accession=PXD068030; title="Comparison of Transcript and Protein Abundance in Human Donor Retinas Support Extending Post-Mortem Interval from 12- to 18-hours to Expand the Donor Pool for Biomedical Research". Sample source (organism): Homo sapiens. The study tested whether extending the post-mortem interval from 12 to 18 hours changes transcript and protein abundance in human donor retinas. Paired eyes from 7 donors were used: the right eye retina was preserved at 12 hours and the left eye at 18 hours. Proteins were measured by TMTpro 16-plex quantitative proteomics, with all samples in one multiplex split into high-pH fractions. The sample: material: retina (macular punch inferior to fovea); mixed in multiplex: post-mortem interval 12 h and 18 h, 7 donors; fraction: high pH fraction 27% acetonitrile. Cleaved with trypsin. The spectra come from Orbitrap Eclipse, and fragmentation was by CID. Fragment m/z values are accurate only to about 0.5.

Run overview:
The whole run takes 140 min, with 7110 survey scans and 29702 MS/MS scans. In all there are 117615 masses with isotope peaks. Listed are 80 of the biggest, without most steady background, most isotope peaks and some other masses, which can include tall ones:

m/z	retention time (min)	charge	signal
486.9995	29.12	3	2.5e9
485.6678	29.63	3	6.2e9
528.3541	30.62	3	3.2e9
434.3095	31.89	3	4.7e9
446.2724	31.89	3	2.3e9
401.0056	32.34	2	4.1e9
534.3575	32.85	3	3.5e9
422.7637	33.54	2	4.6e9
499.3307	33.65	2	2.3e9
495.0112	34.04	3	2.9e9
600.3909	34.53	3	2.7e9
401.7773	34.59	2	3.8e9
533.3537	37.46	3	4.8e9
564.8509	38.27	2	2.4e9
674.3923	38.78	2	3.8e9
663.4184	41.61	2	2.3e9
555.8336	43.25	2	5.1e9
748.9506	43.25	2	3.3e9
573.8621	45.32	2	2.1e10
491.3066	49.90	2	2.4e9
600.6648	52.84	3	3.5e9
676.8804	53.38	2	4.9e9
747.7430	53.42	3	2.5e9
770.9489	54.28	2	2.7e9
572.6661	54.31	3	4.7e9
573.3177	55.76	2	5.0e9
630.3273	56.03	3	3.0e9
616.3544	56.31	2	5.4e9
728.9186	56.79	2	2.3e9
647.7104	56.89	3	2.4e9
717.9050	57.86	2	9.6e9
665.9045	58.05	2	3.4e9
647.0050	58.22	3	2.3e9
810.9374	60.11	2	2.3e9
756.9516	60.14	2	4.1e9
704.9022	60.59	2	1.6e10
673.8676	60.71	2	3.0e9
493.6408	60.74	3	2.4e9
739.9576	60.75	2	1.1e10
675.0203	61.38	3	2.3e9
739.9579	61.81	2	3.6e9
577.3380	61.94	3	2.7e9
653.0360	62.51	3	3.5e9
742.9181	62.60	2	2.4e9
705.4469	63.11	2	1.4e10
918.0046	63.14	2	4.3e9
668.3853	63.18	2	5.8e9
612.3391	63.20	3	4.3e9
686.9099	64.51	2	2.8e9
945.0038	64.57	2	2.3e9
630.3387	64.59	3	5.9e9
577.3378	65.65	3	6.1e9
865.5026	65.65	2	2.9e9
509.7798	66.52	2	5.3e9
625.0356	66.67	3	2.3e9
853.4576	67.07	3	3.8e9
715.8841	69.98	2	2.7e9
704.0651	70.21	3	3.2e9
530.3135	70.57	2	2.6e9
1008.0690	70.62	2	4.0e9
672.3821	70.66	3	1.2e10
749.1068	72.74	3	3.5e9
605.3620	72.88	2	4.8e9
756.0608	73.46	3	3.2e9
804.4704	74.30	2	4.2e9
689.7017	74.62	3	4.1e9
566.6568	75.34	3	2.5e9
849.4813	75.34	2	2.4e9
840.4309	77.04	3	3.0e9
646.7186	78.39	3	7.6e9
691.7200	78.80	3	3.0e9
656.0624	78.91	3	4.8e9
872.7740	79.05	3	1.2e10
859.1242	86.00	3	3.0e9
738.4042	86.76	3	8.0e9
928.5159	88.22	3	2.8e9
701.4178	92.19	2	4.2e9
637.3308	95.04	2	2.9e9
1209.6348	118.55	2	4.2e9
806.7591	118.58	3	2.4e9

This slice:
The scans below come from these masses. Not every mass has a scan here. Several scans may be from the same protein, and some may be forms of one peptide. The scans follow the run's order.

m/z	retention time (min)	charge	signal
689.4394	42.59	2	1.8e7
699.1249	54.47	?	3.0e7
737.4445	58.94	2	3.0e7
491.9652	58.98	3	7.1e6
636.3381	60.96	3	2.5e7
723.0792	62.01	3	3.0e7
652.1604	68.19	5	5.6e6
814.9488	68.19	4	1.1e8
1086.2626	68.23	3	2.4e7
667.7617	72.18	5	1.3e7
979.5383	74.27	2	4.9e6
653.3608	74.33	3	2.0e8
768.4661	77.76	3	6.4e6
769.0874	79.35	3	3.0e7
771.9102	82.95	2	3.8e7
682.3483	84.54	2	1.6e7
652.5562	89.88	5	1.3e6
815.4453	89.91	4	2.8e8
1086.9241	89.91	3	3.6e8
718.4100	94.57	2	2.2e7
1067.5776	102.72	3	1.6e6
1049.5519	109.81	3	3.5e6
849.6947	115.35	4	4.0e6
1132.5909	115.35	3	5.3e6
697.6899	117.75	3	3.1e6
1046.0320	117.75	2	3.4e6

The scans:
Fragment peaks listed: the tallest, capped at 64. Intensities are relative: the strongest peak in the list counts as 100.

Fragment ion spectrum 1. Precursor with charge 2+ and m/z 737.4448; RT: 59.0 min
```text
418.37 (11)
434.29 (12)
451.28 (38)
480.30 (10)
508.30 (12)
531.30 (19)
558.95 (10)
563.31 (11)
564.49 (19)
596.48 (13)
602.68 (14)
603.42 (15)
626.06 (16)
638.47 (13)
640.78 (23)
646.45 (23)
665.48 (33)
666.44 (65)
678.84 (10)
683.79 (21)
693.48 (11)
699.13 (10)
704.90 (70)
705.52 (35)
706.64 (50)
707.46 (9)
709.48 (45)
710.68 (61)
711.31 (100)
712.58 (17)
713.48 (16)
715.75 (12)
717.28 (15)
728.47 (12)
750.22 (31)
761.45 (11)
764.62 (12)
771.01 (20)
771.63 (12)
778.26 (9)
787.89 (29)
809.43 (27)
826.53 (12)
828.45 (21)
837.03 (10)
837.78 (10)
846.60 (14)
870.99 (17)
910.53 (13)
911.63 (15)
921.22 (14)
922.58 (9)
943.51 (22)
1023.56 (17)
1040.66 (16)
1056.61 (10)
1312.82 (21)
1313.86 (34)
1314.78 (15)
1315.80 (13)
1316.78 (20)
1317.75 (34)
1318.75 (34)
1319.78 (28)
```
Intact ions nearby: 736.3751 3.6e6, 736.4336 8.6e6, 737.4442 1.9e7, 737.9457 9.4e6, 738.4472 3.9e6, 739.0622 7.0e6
Peak labels: y1 451.28; y2 564.49; y3 665.48; y4 764.62; y5 911.63; y6 1040.66; b1 434.29; b2 563.31; b4 809.43; b5 910.53; b6 1023.56; parent-H2O++ 728.47
Leading candidate: (+304.21)-EEFVTLK(+304.21) (confidence 99%)
From: Steroid hormone receptor ERR2 (ESRRB, O95718) (or a close relative)

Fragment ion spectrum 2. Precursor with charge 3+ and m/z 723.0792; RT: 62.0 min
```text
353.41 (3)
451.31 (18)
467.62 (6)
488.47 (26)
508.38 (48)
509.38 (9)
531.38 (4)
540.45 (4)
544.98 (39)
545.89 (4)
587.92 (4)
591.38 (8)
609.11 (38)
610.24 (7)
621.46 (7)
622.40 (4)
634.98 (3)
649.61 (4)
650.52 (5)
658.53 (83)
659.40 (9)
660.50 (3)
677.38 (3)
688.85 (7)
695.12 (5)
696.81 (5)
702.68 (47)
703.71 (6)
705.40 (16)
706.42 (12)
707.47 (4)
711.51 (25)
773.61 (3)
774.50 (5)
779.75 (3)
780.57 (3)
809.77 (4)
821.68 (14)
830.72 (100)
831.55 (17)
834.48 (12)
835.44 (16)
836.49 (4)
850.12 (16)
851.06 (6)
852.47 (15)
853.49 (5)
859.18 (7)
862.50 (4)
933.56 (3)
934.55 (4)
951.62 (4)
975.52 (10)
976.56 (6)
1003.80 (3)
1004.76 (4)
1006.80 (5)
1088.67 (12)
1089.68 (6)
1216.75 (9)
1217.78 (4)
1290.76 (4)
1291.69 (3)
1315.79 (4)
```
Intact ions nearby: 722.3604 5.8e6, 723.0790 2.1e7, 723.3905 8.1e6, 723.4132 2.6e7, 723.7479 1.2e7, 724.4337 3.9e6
Peak labels: y1 451.31; y2 508.38; y5 852.47; y6 951.62; y7++ 540.45; b5 862.50; b6 975.52; b6++ 488.47; b7 1088.67; b7++ 544.98; b8 1216.75; b8++ 609.11; b9 1315.79; b9++ 658.53; b12++ 830.72; y4-H2O 705.40; y5-NH3 835.44; y6-H2O 933.56; y6-NH3 934.55; b12-H2O++ 821.68; b13-H2O++ 850.12; y5-H2O or a5 834.48; y2 isotope 509.38; y5-NH3 isotope 836.49; y5 isotope 853.49; b6 isotope 976.56; b7 isotope 1089.68; b8 isotope 1217.78
Leading candidate: (+304.21)-VNTENLLQVENTGK(+304.21) (confidence 99%)
From: Phenazine biosynthesis-like domain-containing protein (PBLD, P30039)

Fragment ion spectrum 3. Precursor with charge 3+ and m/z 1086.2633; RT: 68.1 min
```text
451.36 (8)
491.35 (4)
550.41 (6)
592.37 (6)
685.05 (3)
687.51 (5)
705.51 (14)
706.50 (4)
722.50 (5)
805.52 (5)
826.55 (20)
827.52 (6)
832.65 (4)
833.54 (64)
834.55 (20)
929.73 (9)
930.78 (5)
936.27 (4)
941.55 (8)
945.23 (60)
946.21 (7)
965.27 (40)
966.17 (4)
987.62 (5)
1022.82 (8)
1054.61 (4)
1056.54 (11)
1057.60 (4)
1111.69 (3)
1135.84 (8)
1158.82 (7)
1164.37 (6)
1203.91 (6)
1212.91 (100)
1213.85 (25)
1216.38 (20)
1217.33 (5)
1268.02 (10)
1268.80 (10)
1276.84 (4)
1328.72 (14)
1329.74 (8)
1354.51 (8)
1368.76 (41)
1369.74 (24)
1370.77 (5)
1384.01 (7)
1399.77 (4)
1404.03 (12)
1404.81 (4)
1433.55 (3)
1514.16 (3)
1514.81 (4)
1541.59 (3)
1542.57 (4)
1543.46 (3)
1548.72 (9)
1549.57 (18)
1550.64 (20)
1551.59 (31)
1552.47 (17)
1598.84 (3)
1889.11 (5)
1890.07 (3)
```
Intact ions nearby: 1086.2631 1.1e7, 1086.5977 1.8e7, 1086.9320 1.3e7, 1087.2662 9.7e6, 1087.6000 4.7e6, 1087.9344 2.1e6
Peak labels: y1 451.36; y2 550.41; y4 826.55; y5 941.55; y6 1054.61; y7 1111.69; y9 1368.76; y9++ 685.05; y11++ 929.73; y12++ 965.27; y13++ 1022.82; y15++ 1135.84; y16++ 1164.37; y17++ 1212.91; y18++ 1276.84; y20++ 1384.01; y21++ 1433.55; b2 491.35; b3 592.37; b4 705.51; b5 833.54; b7 987.62; b10 1328.72; b11 1399.77; b13 1889.11; b13++ 945.23; b17++ 1158.82; b18++ 1216.38; b20++ 1354.51; b21++ 1404.03; b4-H2O 687.51; a5 805.52; y18-H2O++ or y18-NH3++ 1268.02; b4 isotope 706.50; y4 isotope 827.52; b5 isotope 834.55; b10 isotope 1329.74; y9 isotope 1369.74; b13 isotope 1890.07
Leading candidate: (+304.21)-SVTLQPGPEDAGK(+304.21)PC(+57.02)GIDFEVK(+304.21) (confidence 99%)
From: Arrestin-C (ARR3, P36575)

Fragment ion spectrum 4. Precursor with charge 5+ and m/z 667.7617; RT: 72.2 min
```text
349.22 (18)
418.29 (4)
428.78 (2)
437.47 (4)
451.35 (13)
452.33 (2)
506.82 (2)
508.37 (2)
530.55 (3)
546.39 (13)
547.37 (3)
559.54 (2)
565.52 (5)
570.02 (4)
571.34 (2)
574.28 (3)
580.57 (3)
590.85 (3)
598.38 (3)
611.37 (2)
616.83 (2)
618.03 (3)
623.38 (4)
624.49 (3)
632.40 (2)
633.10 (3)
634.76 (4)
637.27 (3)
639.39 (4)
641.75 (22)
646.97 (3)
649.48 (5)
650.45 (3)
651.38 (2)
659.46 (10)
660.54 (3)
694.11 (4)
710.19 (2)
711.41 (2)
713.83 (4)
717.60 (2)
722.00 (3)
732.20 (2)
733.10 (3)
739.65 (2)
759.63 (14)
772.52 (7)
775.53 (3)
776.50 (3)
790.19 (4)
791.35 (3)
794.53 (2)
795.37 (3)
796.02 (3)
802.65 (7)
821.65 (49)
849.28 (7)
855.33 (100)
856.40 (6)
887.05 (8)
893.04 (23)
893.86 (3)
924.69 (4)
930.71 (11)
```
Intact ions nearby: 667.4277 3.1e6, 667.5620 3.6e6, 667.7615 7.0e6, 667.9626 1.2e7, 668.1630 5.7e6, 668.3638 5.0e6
Peak labels: y3 451.35; y15+++ 759.63; y18+++ 855.33; y19+++ 893.04; b1 418.29; b2 546.39; b3 659.46; b4 772.52; b6 930.71; y17+++ or y10++ 821.65; y3 isotope 452.33; b2 isotope 547.37; b3 isotope 660.54
Leading candidate: (+304.21)-LQLLTGEHRPEDEEELEK(+304.21)ELYR (confidence 99%)
From: Metaxin-1 (MTX1, Q13505)

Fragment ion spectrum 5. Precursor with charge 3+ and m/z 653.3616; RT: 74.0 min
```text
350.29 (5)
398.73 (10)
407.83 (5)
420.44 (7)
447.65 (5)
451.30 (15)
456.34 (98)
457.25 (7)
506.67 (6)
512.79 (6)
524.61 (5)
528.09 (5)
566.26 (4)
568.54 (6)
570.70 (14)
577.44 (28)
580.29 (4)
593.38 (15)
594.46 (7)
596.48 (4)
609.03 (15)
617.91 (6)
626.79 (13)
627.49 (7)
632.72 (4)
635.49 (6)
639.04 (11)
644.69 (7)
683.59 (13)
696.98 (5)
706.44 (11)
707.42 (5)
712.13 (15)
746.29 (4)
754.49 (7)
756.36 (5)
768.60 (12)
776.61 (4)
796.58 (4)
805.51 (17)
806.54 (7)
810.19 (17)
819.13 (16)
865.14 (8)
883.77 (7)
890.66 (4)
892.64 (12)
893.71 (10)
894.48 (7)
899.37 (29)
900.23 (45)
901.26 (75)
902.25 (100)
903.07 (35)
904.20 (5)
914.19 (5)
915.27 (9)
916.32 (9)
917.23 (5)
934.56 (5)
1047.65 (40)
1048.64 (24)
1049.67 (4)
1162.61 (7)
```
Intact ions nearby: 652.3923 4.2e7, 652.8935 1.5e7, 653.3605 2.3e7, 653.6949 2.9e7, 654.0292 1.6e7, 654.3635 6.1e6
Peak labels: y5 593.38; y6 706.44; y7 805.51; y8 934.56; y9 1047.65; y9++ 524.61; y10 1162.61; b4 796.58; b4++ 398.73; b5++ 456.34; b7++ 577.44; b8++ 626.79; b9++ 683.59; b10++ 712.13; b11++ 768.60; b12++ 819.13; b13++ 892.64; b12-H2O++ 810.19; y5 isotope 594.46; y6 isotope 707.42; y7 isotope 806.54; y9 isotope 1048.64
Leading candidate: (+304.21)-YGRDDLEVIGLTFR (confidence 99%)
From: Arrestin-C (ARR3, P36575)

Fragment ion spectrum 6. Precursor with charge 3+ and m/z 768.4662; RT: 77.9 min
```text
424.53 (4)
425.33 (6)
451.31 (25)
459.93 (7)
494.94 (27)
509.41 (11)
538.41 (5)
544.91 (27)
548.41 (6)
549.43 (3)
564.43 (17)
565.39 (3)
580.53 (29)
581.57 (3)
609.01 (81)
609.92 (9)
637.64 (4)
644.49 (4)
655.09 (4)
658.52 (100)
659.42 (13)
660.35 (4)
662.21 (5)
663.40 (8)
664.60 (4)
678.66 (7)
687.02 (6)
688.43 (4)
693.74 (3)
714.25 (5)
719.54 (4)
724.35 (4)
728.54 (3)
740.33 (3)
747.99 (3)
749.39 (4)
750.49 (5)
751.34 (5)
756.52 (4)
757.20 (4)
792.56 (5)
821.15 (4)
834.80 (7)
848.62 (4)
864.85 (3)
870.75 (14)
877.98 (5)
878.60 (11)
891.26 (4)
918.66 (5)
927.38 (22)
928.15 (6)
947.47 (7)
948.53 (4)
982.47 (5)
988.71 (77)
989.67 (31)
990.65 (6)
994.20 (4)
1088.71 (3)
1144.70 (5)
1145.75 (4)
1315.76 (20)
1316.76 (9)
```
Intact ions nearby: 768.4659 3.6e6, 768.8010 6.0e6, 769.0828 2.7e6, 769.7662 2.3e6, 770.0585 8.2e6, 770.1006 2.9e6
Peak labels: y1 451.31; y2 564.43; y3 663.40; y4 792.56; y6 988.71; y6++ 494.94; y8 1144.70; b4 719.54; b7++ 509.41; b8 1088.71; b8++ 544.91; b9++ 580.53; b10++ 609.01; b11 1315.76; b11++ 658.52; b13++ 756.52; b15++ 870.75; b16++ 927.38; y2 isotope 565.39; y3 isotope 664.60; y6 isotope 989.67; y8 isotope 1145.75; b11 isotope 1316.76
Leading candidate: (+304.21)-TIAEQAVAAGVPVEVIK(+304.21) (confidence 99%)
From: Guanylate cyclase soluble subunit alpha-1 (GUCY1A1, Q02108)

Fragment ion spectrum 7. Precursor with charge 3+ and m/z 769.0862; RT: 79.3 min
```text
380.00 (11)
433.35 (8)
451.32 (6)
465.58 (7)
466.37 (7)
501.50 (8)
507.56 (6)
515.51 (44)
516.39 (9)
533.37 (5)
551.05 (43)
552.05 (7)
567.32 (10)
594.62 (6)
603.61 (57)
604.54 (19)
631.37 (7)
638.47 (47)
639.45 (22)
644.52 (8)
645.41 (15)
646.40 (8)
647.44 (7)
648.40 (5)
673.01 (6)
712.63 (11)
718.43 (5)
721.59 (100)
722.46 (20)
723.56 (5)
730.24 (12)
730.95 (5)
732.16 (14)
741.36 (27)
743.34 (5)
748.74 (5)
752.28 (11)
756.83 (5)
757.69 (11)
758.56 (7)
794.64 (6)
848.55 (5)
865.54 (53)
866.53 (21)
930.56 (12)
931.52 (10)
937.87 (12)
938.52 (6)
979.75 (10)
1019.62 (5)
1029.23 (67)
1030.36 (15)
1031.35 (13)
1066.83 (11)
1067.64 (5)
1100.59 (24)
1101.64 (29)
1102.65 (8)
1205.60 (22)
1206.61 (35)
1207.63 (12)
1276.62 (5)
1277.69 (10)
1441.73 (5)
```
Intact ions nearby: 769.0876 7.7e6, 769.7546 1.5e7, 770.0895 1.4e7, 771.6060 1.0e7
Peak labels: y5 533.37; y7 718.43; y11 1205.60; y11++ 603.61; y12 1276.62; y12++ 638.47; b4 645.41; b7 930.56; b8++ 515.51; b9 1100.59; b9++ 551.05; b12++ 730.24; b13++ 794.64; b16++ 937.87; b4 isotope 646.40
Leading candidate: (+304.21)-GGLLLGDVAPNFEANTTVGR (confidence 90%)
From: Peroxiredoxin-6 (PRDX6, P30041)

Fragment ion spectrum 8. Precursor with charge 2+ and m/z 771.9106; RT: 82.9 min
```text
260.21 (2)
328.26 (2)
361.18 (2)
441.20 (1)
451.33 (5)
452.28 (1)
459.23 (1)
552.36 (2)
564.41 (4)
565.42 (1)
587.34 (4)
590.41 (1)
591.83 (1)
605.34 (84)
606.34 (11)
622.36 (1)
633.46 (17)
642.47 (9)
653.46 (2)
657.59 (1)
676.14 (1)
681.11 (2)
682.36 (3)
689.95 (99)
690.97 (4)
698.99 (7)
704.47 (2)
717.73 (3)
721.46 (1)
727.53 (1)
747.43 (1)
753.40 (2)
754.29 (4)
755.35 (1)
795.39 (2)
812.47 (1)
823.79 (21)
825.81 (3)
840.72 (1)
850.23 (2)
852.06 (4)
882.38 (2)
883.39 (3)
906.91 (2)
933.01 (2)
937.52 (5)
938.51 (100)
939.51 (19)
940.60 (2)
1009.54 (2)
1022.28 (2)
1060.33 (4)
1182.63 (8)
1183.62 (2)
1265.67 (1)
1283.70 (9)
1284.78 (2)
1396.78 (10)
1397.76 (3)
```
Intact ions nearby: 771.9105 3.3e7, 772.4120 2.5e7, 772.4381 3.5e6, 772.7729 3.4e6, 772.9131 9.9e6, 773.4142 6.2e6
Peak labels: y2 260.21; y3 361.18; y5 605.34; b4 704.47; b6 938.51; b8 1182.63; b9 1283.70; b10 1396.78; y5-H2O 587.34; b9-H2O 1265.67; y5 isotope 606.34; b6 isotope 939.51; b8 isotope 1183.62; b9 isotope 1284.78; b10 isotope 1397.76
Leading candidate: (+304.21)-LGDNAYPFTLQ (confidence 99%)
From: Arrestin-C (ARR3, P36575)

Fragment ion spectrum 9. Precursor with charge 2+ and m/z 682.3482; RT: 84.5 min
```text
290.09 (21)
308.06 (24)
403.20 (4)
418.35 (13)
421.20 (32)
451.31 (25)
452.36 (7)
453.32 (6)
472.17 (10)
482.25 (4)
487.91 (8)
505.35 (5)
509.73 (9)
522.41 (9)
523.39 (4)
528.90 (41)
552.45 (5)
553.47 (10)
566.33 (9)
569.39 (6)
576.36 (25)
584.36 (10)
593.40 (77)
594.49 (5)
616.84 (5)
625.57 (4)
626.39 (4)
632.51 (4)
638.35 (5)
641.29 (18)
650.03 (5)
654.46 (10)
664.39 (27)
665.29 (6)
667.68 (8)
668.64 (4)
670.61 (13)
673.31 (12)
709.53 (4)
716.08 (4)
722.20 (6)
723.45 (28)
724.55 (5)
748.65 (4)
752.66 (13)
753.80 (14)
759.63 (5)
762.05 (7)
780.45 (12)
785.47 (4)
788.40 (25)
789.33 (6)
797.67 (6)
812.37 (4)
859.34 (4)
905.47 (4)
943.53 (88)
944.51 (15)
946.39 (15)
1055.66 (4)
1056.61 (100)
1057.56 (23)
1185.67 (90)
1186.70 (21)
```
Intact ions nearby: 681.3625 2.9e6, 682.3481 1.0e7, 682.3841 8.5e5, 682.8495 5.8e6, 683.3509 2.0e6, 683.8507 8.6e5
Peak labels: y2 308.06; y3 421.20; y4 584.36; y5 641.29; y6 788.40; y7 859.34; y8 946.39; b1 418.35; b2 505.35; b3 576.36; b4 723.45; b5 780.45; b6 943.53; b7 1056.61; b8 1185.67; y2-H2O 290.09; y3-H2O 403.20; y4-H2O 566.33; parent-H2O++ 673.31; b4 isotope 724.55; y6 isotope 789.33; b6 isotope 944.51; b7 isotope 1057.56; b8 isotope 1186.70
Leading candidate: (+304.21)-ISAFGYLEC(+57.02) (confidence 99%)
From: Rho-related GTP-binding protein RhoC (RHOC, P08134)

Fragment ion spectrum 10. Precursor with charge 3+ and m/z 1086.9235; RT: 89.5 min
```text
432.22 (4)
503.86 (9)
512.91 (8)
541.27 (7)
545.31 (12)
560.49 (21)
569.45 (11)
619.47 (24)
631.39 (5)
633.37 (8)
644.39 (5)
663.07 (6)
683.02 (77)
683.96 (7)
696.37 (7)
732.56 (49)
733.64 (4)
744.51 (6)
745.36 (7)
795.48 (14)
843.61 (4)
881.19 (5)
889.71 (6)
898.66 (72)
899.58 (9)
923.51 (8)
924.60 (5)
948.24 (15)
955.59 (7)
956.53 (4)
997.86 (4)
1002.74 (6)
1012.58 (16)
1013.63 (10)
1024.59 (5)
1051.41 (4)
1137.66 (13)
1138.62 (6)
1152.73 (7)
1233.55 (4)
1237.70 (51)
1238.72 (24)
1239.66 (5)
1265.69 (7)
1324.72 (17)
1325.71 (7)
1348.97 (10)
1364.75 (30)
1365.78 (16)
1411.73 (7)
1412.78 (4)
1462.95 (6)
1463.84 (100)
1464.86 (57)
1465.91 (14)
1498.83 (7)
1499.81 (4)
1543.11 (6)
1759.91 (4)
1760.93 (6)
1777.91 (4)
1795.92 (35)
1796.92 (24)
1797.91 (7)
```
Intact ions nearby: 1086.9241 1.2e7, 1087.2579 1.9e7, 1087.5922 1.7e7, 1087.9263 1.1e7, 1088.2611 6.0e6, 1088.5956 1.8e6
Peak labels: y3 432.22; y4 545.31; y5 644.39; y6 745.36; y8 955.59; y9 1012.58; y11 1237.70; y11++ 619.47; y12 1324.72; y12++ 663.07; y13 1411.73; y14 1498.83; y17 1795.92; y17++ 898.66; y18++ 948.24; b3 696.37; b4 795.48; b5 923.51; b6 1024.59; b7 1137.66; b7++ 569.45; b8 1265.69; b9 1364.75; b9++ 683.02; b10 1463.84; b10++ 732.56; b13 1760.93; b13++ 881.19; b19++ 1152.73; y17-H2O 1777.91; b23-H2O++ 1348.97; y8 isotope 956.53; y9 isotope 1013.63; b7 isotope 1138.62; y11 isotope 1238.72; y12 isotope 1325.71; b9 isotope 1365.78; y13 isotope 1412.78; b10 isotope 1464.86; y14 isotope 1499.81; y17 isotope 1796.92
Leading candidate: (+304.21)-DLYVQTLQVVPAESSSPQGPLTVLQER (confidence 99%)
From: Arrestin-C (ARR3, P36575)

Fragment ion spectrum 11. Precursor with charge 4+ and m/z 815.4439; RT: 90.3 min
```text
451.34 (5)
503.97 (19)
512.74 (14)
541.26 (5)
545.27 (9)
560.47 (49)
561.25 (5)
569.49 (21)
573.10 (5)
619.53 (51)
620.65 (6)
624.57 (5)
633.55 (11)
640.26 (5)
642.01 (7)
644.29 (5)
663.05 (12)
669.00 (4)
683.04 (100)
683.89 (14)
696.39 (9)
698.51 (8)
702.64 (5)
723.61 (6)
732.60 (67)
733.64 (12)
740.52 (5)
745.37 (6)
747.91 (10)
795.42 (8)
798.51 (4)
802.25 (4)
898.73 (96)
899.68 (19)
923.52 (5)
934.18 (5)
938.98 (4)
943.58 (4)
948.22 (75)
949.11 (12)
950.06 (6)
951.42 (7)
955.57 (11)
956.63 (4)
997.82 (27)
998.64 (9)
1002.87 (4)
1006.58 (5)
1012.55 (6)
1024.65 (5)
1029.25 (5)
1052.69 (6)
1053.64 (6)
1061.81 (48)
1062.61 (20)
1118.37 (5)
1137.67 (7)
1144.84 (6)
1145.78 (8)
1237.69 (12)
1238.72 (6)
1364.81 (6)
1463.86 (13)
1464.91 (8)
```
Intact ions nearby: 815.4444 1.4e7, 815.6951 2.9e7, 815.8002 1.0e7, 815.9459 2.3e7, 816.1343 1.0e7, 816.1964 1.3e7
Same neutral mass as scan 10, at another charge. Recurring here: scan 10's y6, y8, y9, y11, y11++, y12++, y17++ and y18++.
Peak labels: y4 545.27; y5 644.29; y6 745.37; y8 955.57; y9 1012.55; y11 1237.69; y11++ 619.53; y12++ 663.05; y17++ 898.73; y18++ 948.22; y19++ 997.82; y20++ 1061.81; b3 696.39; b4 795.42; b5 923.52; b6 1024.65; b7 1137.67; b7++ 569.49; b8++ 633.55; b9 1364.81; b9++ 683.04; b10 1463.86; b10++ 732.60; y18-H2O++ 938.98; b6-H2O 1006.58; y8 isotope 956.63; y11 isotope 1238.72; b10 isotope 1464.91
Leading candidate: (+304.21)-DLYVQTLQVVPAESSSPQGPLTVLQER (confidence 99%)
From: Arrestin-C (ARR3, P36575)

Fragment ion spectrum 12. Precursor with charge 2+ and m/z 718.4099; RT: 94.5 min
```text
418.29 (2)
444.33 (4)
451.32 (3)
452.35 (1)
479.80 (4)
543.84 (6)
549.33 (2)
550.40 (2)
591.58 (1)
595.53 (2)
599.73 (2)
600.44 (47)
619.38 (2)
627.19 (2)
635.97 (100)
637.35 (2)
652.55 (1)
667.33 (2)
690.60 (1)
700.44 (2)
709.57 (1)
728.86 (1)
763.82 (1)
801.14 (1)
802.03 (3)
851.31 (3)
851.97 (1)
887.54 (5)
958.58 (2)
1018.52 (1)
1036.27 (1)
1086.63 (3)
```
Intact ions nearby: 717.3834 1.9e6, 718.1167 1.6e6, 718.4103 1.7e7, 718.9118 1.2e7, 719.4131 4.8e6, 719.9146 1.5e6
Peak labels: b6 887.54; b7 958.58; b8 1086.63
Leading candidate: (+304.21)-LSPDAVAQLAF (confidence 90%)
From: Carnitine O-palmitoyltransferase 2, mitochondrial (CPT2, P23786)

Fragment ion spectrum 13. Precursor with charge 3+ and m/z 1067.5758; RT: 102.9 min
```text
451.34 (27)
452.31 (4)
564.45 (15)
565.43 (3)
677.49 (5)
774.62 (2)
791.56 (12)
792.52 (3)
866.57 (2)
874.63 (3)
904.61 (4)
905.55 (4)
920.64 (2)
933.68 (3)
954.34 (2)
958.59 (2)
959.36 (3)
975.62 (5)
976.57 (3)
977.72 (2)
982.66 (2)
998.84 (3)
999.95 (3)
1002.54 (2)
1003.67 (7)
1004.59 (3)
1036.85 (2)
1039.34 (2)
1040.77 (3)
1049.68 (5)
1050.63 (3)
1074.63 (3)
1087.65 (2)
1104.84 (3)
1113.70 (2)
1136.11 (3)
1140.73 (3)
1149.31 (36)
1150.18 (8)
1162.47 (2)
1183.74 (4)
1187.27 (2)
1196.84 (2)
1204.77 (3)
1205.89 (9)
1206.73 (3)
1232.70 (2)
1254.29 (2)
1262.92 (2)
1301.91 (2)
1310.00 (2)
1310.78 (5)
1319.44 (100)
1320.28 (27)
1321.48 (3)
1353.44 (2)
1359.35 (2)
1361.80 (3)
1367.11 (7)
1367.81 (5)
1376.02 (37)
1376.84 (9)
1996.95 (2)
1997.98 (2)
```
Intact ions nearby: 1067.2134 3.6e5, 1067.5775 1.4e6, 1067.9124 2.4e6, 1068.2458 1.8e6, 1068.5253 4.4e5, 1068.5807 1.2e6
Peak labels: y1 451.34; y2 564.45; y3 677.49; y4 791.56; y5 904.61; y8 1204.77; b5 874.63; b6 1003.67; b7 1074.63; b9 1232.70; b10 1361.80; b15 1996.95; b16++ 1049.68; b18++ 1149.31; b21++ 1319.44; b22++ 1376.02; y4-NH3 774.62; b19++ or y19-H2O++ 1205.89; y1 isotope 452.31; y2 isotope 565.43; y4 isotope 792.52; b6 isotope 1004.59; b15 isotope 1997.98
Leading candidate: (+304.21)-IIQNTEAGTEDYEDLTQALNLIK(+304.21) (confidence 99%)
From: Rho guanine nucleotide exchange factor 18 (ARHGEF18, Q6ZSZ5)

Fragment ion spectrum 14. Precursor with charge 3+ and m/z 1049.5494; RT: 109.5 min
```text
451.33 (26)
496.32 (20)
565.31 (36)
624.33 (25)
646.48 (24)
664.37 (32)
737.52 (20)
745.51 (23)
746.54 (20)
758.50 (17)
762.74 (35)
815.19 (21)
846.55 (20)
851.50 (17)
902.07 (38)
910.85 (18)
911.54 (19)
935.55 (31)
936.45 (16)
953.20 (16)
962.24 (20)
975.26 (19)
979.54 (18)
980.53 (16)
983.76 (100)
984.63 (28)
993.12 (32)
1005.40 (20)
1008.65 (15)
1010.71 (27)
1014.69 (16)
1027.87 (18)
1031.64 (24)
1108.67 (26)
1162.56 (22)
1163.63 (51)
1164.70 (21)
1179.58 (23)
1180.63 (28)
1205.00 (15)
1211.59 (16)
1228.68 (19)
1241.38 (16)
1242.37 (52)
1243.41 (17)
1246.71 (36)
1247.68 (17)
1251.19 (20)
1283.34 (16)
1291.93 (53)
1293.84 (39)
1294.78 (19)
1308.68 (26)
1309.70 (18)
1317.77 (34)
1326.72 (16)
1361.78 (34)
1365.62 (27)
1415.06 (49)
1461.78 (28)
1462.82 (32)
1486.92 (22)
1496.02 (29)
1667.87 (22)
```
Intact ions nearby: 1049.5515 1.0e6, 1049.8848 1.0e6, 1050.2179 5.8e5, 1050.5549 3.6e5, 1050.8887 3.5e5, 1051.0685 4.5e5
Peak labels: y4 496.32; y5 624.33; y6 737.52; y8 979.54; y9 1108.67; y10 1179.58; y14 1667.87; y18++ 1027.87; y22++ 1251.19; y24++ 1365.62; b3 646.48; b4 745.51; b5 846.55; b8 1180.63; b9 1293.84; b22++ 1361.78; b24++ 1486.92; b11-H2O 1461.78; y24+++ or b14-H2O++ 910.85; b8-H2O or y10-NH3 1162.56; y11 or y23++ 1308.68; b9 isotope 1294.78
Leading candidate: (+304.21)-LLDVTC(+57.02)SSLSVTQ(+0.98)EEAEELLQALHR (confidence 80%); (+304.21)-LLDVTC(+57.02)SSLSVTQEEAEELLQALHR via the M+1 peak (confidence 10%)
The extra dalton could be deamidation or an isotope peak.
From: COMM domain-containing protein 9 (COMMD9, Q9P000)

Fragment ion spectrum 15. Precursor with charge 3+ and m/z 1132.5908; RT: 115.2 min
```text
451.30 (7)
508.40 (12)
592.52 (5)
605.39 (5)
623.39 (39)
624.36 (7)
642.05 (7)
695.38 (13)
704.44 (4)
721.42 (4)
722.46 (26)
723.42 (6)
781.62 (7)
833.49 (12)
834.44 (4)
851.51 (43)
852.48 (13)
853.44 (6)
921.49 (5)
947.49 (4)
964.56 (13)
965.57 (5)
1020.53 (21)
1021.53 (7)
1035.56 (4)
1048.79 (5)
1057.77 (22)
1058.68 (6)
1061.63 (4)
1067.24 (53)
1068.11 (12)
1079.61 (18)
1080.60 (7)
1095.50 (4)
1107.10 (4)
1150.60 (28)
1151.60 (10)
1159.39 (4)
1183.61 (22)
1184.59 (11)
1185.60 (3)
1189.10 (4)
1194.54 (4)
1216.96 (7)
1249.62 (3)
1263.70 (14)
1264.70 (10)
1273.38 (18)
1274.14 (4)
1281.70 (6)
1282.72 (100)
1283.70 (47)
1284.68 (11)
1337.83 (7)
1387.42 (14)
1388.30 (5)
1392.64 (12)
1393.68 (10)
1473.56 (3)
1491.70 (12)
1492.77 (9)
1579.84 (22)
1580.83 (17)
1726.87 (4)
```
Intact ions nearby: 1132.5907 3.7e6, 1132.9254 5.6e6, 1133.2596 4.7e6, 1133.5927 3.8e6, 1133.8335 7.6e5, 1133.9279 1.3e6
Peak labels: y1 451.30; y2 508.40; y3 623.39; y4 722.46; y5 851.51; y6 964.56; y7 1079.61; y8 1150.60; y9 1263.70; y16++ 1057.77; y17++ 1107.10; y18++ 1189.10; b3 695.38; b5 921.49; b6 1020.53; b7 1183.61; b8 1282.72; b11 1579.84; b12 1726.87; b15++ 1067.24; b19++ 1273.38; b20++ 1337.83; b21++ 1387.42; y3-H2O 605.39; y4-H2O 704.44; y5-H2O 833.49; y6-NH3 947.49; y7-H2O 1061.63; y3 isotope 624.36; y4 isotope 723.42; y5 isotope 852.48; y6 isotope 965.57; b6 isotope 1021.53; y7 isotope 1080.60; y8 isotope 1151.60; b7 isotope 1184.59; b8 isotope 1283.70; b11 isotope 1580.83
Leading candidate: (+304.21)-DQFPEVYVPTVFENYIADIEVDGK(+304.21) (confidence 99%)
From: Rho-related GTP-binding protein RhoC (RHOC, P08134)

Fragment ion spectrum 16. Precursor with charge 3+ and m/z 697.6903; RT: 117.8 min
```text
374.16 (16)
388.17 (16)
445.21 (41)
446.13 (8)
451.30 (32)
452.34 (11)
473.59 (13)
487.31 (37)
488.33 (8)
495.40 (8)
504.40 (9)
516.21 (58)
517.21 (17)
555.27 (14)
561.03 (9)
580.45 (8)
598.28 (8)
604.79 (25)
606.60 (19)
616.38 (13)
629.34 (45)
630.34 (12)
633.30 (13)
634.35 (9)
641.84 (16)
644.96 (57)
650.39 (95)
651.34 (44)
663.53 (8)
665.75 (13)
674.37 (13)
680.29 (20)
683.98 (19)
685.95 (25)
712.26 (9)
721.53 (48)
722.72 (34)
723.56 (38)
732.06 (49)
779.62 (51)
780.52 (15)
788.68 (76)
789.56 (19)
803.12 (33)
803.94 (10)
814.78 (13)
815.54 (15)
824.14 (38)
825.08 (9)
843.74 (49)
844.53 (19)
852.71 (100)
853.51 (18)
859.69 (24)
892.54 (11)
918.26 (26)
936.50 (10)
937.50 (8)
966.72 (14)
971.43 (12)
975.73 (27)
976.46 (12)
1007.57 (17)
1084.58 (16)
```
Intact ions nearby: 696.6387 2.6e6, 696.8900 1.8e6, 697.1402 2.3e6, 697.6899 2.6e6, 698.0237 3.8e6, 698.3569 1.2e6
Peak labels: y3 374.16; y4 487.31; y5 650.39; y8 936.50; y9 1007.57; y9++ 504.40; y10++ 561.03; y12++ 674.37; y13++ 732.06; y14++ 788.68; y15++ 824.14; y16++ 852.71; y17++ 918.26; y18++ 975.73; b3 388.17; b4 445.21; b5 516.21; b6 629.34; b9 971.43; b10 1084.58; b13++ 685.95; b15++ 803.12; b16++ 859.69; y9-H2O++ 495.40; b14++ or y6 721.53; b4 isotope 446.13; y4 isotope 488.33; b5 isotope 517.21; b6 isotope 630.34; y5 isotope 651.34
Leading candidate: (+42.01)-VDMGALDNLIANTAYLQAR (confidence 99%)
From: Rhodopsin kinase GRK7 (GRK7, Q8WTQ7)

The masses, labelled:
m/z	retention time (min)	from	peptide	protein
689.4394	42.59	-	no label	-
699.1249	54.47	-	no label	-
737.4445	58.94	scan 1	(+304.21)-EEFVTLK(+304.21)	ESRRB (or a close relative)
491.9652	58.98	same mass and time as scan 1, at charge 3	(+304.21)-EEFVTLK(+304.21)	ESRRB (or a close relative)
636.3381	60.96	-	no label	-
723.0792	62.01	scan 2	(+304.21)-VNTENLLQVENTGK(+304.21)	PBLD
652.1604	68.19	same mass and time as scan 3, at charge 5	(+304.21)-SVTLQPGPEDAGK(+304.21)PC(+57.02)GIDFEVK(+304.21)	ARR3
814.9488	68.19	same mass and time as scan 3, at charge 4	(+304.21)-SVTLQPGPEDAGK(+304.21)PC(+57.02)GIDFEVK(+304.21)	ARR3
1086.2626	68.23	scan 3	(+304.21)-SVTLQPGPEDAGK(+304.21)PC(+57.02)GIDFEVK(+304.21)	ARR3
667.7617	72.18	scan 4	(+304.21)-LQLLTGEHRPEDEEELEK(+304.21)ELYR	MTX1
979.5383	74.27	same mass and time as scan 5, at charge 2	(+304.21)-YGRDDLEVIGLTFR	ARR3
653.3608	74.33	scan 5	(+304.21)-YGRDDLEVIGLTFR	ARR3
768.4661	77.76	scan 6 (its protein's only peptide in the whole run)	(+304.21)-TIAEQAVAAGVPVEVIK(+304.21)	GUCY1A1 (rests on one peptide)
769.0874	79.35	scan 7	(+304.21)-GGLLLGDVAPNFEANTTVGR	PRDX6
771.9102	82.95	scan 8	(+304.21)-LGDNAYPFTLQ	ARR3
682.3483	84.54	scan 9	(+304.21)-ISAFGYLEC(+57.02)	RHOC
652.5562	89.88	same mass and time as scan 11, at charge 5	(+304.21)-DLYVQTLQVVPAESSSPQGPLTVLQER	ARR3
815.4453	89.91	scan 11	(+304.21)-DLYVQTLQVVPAESSSPQGPLTVLQER	ARR3
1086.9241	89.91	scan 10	(+304.21)-DLYVQTLQVVPAESSSPQGPLTVLQER	ARR3
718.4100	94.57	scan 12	(+304.21)-LSPDAVAQLAF	CPT2
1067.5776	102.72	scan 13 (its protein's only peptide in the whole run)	(+304.21)-IIQNTEAGTEDYEDLTQALNLIK(+304.21)	ARHGEF18 (rests on one peptide)
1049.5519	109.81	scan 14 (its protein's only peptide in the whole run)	(+304.21)-LLDVTC(+57.02)SSLSVTQ(+0.98)EEAEELLQALHR (uncertain)	COMMD9 (rests on one peptide)
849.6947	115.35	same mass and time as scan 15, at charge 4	(+304.21)-DQFPEVYVPTVFENYIADIEVDGK(+304.21)	RHOC
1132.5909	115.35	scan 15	(+304.21)-DQFPEVYVPTVFENYIADIEVDGK(+304.21)	RHOC
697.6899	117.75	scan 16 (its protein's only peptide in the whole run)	(+42.01)-VDMGALDNLIANTAYLQAR	GRK7 (rests on one peptide)
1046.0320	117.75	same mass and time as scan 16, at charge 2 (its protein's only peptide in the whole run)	(+42.01)-VDMGALDNLIANTAYLQAR	GRK7 (rests on one peptide)

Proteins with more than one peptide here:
- Scans 3, 5, 8, 10 and 11: 4 peptides of Arrestin-C (ARR3, P36575). These scans cover residues 59-72, 74-100, 105-115 and 123-144 of its 388 residues.
- Scans 9 and 15: 2 peptides of Rho-related GTP-binding protein RhoC (RHOC, P08134). These scans cover residues 28-51 and 151-159 of its 193 residues.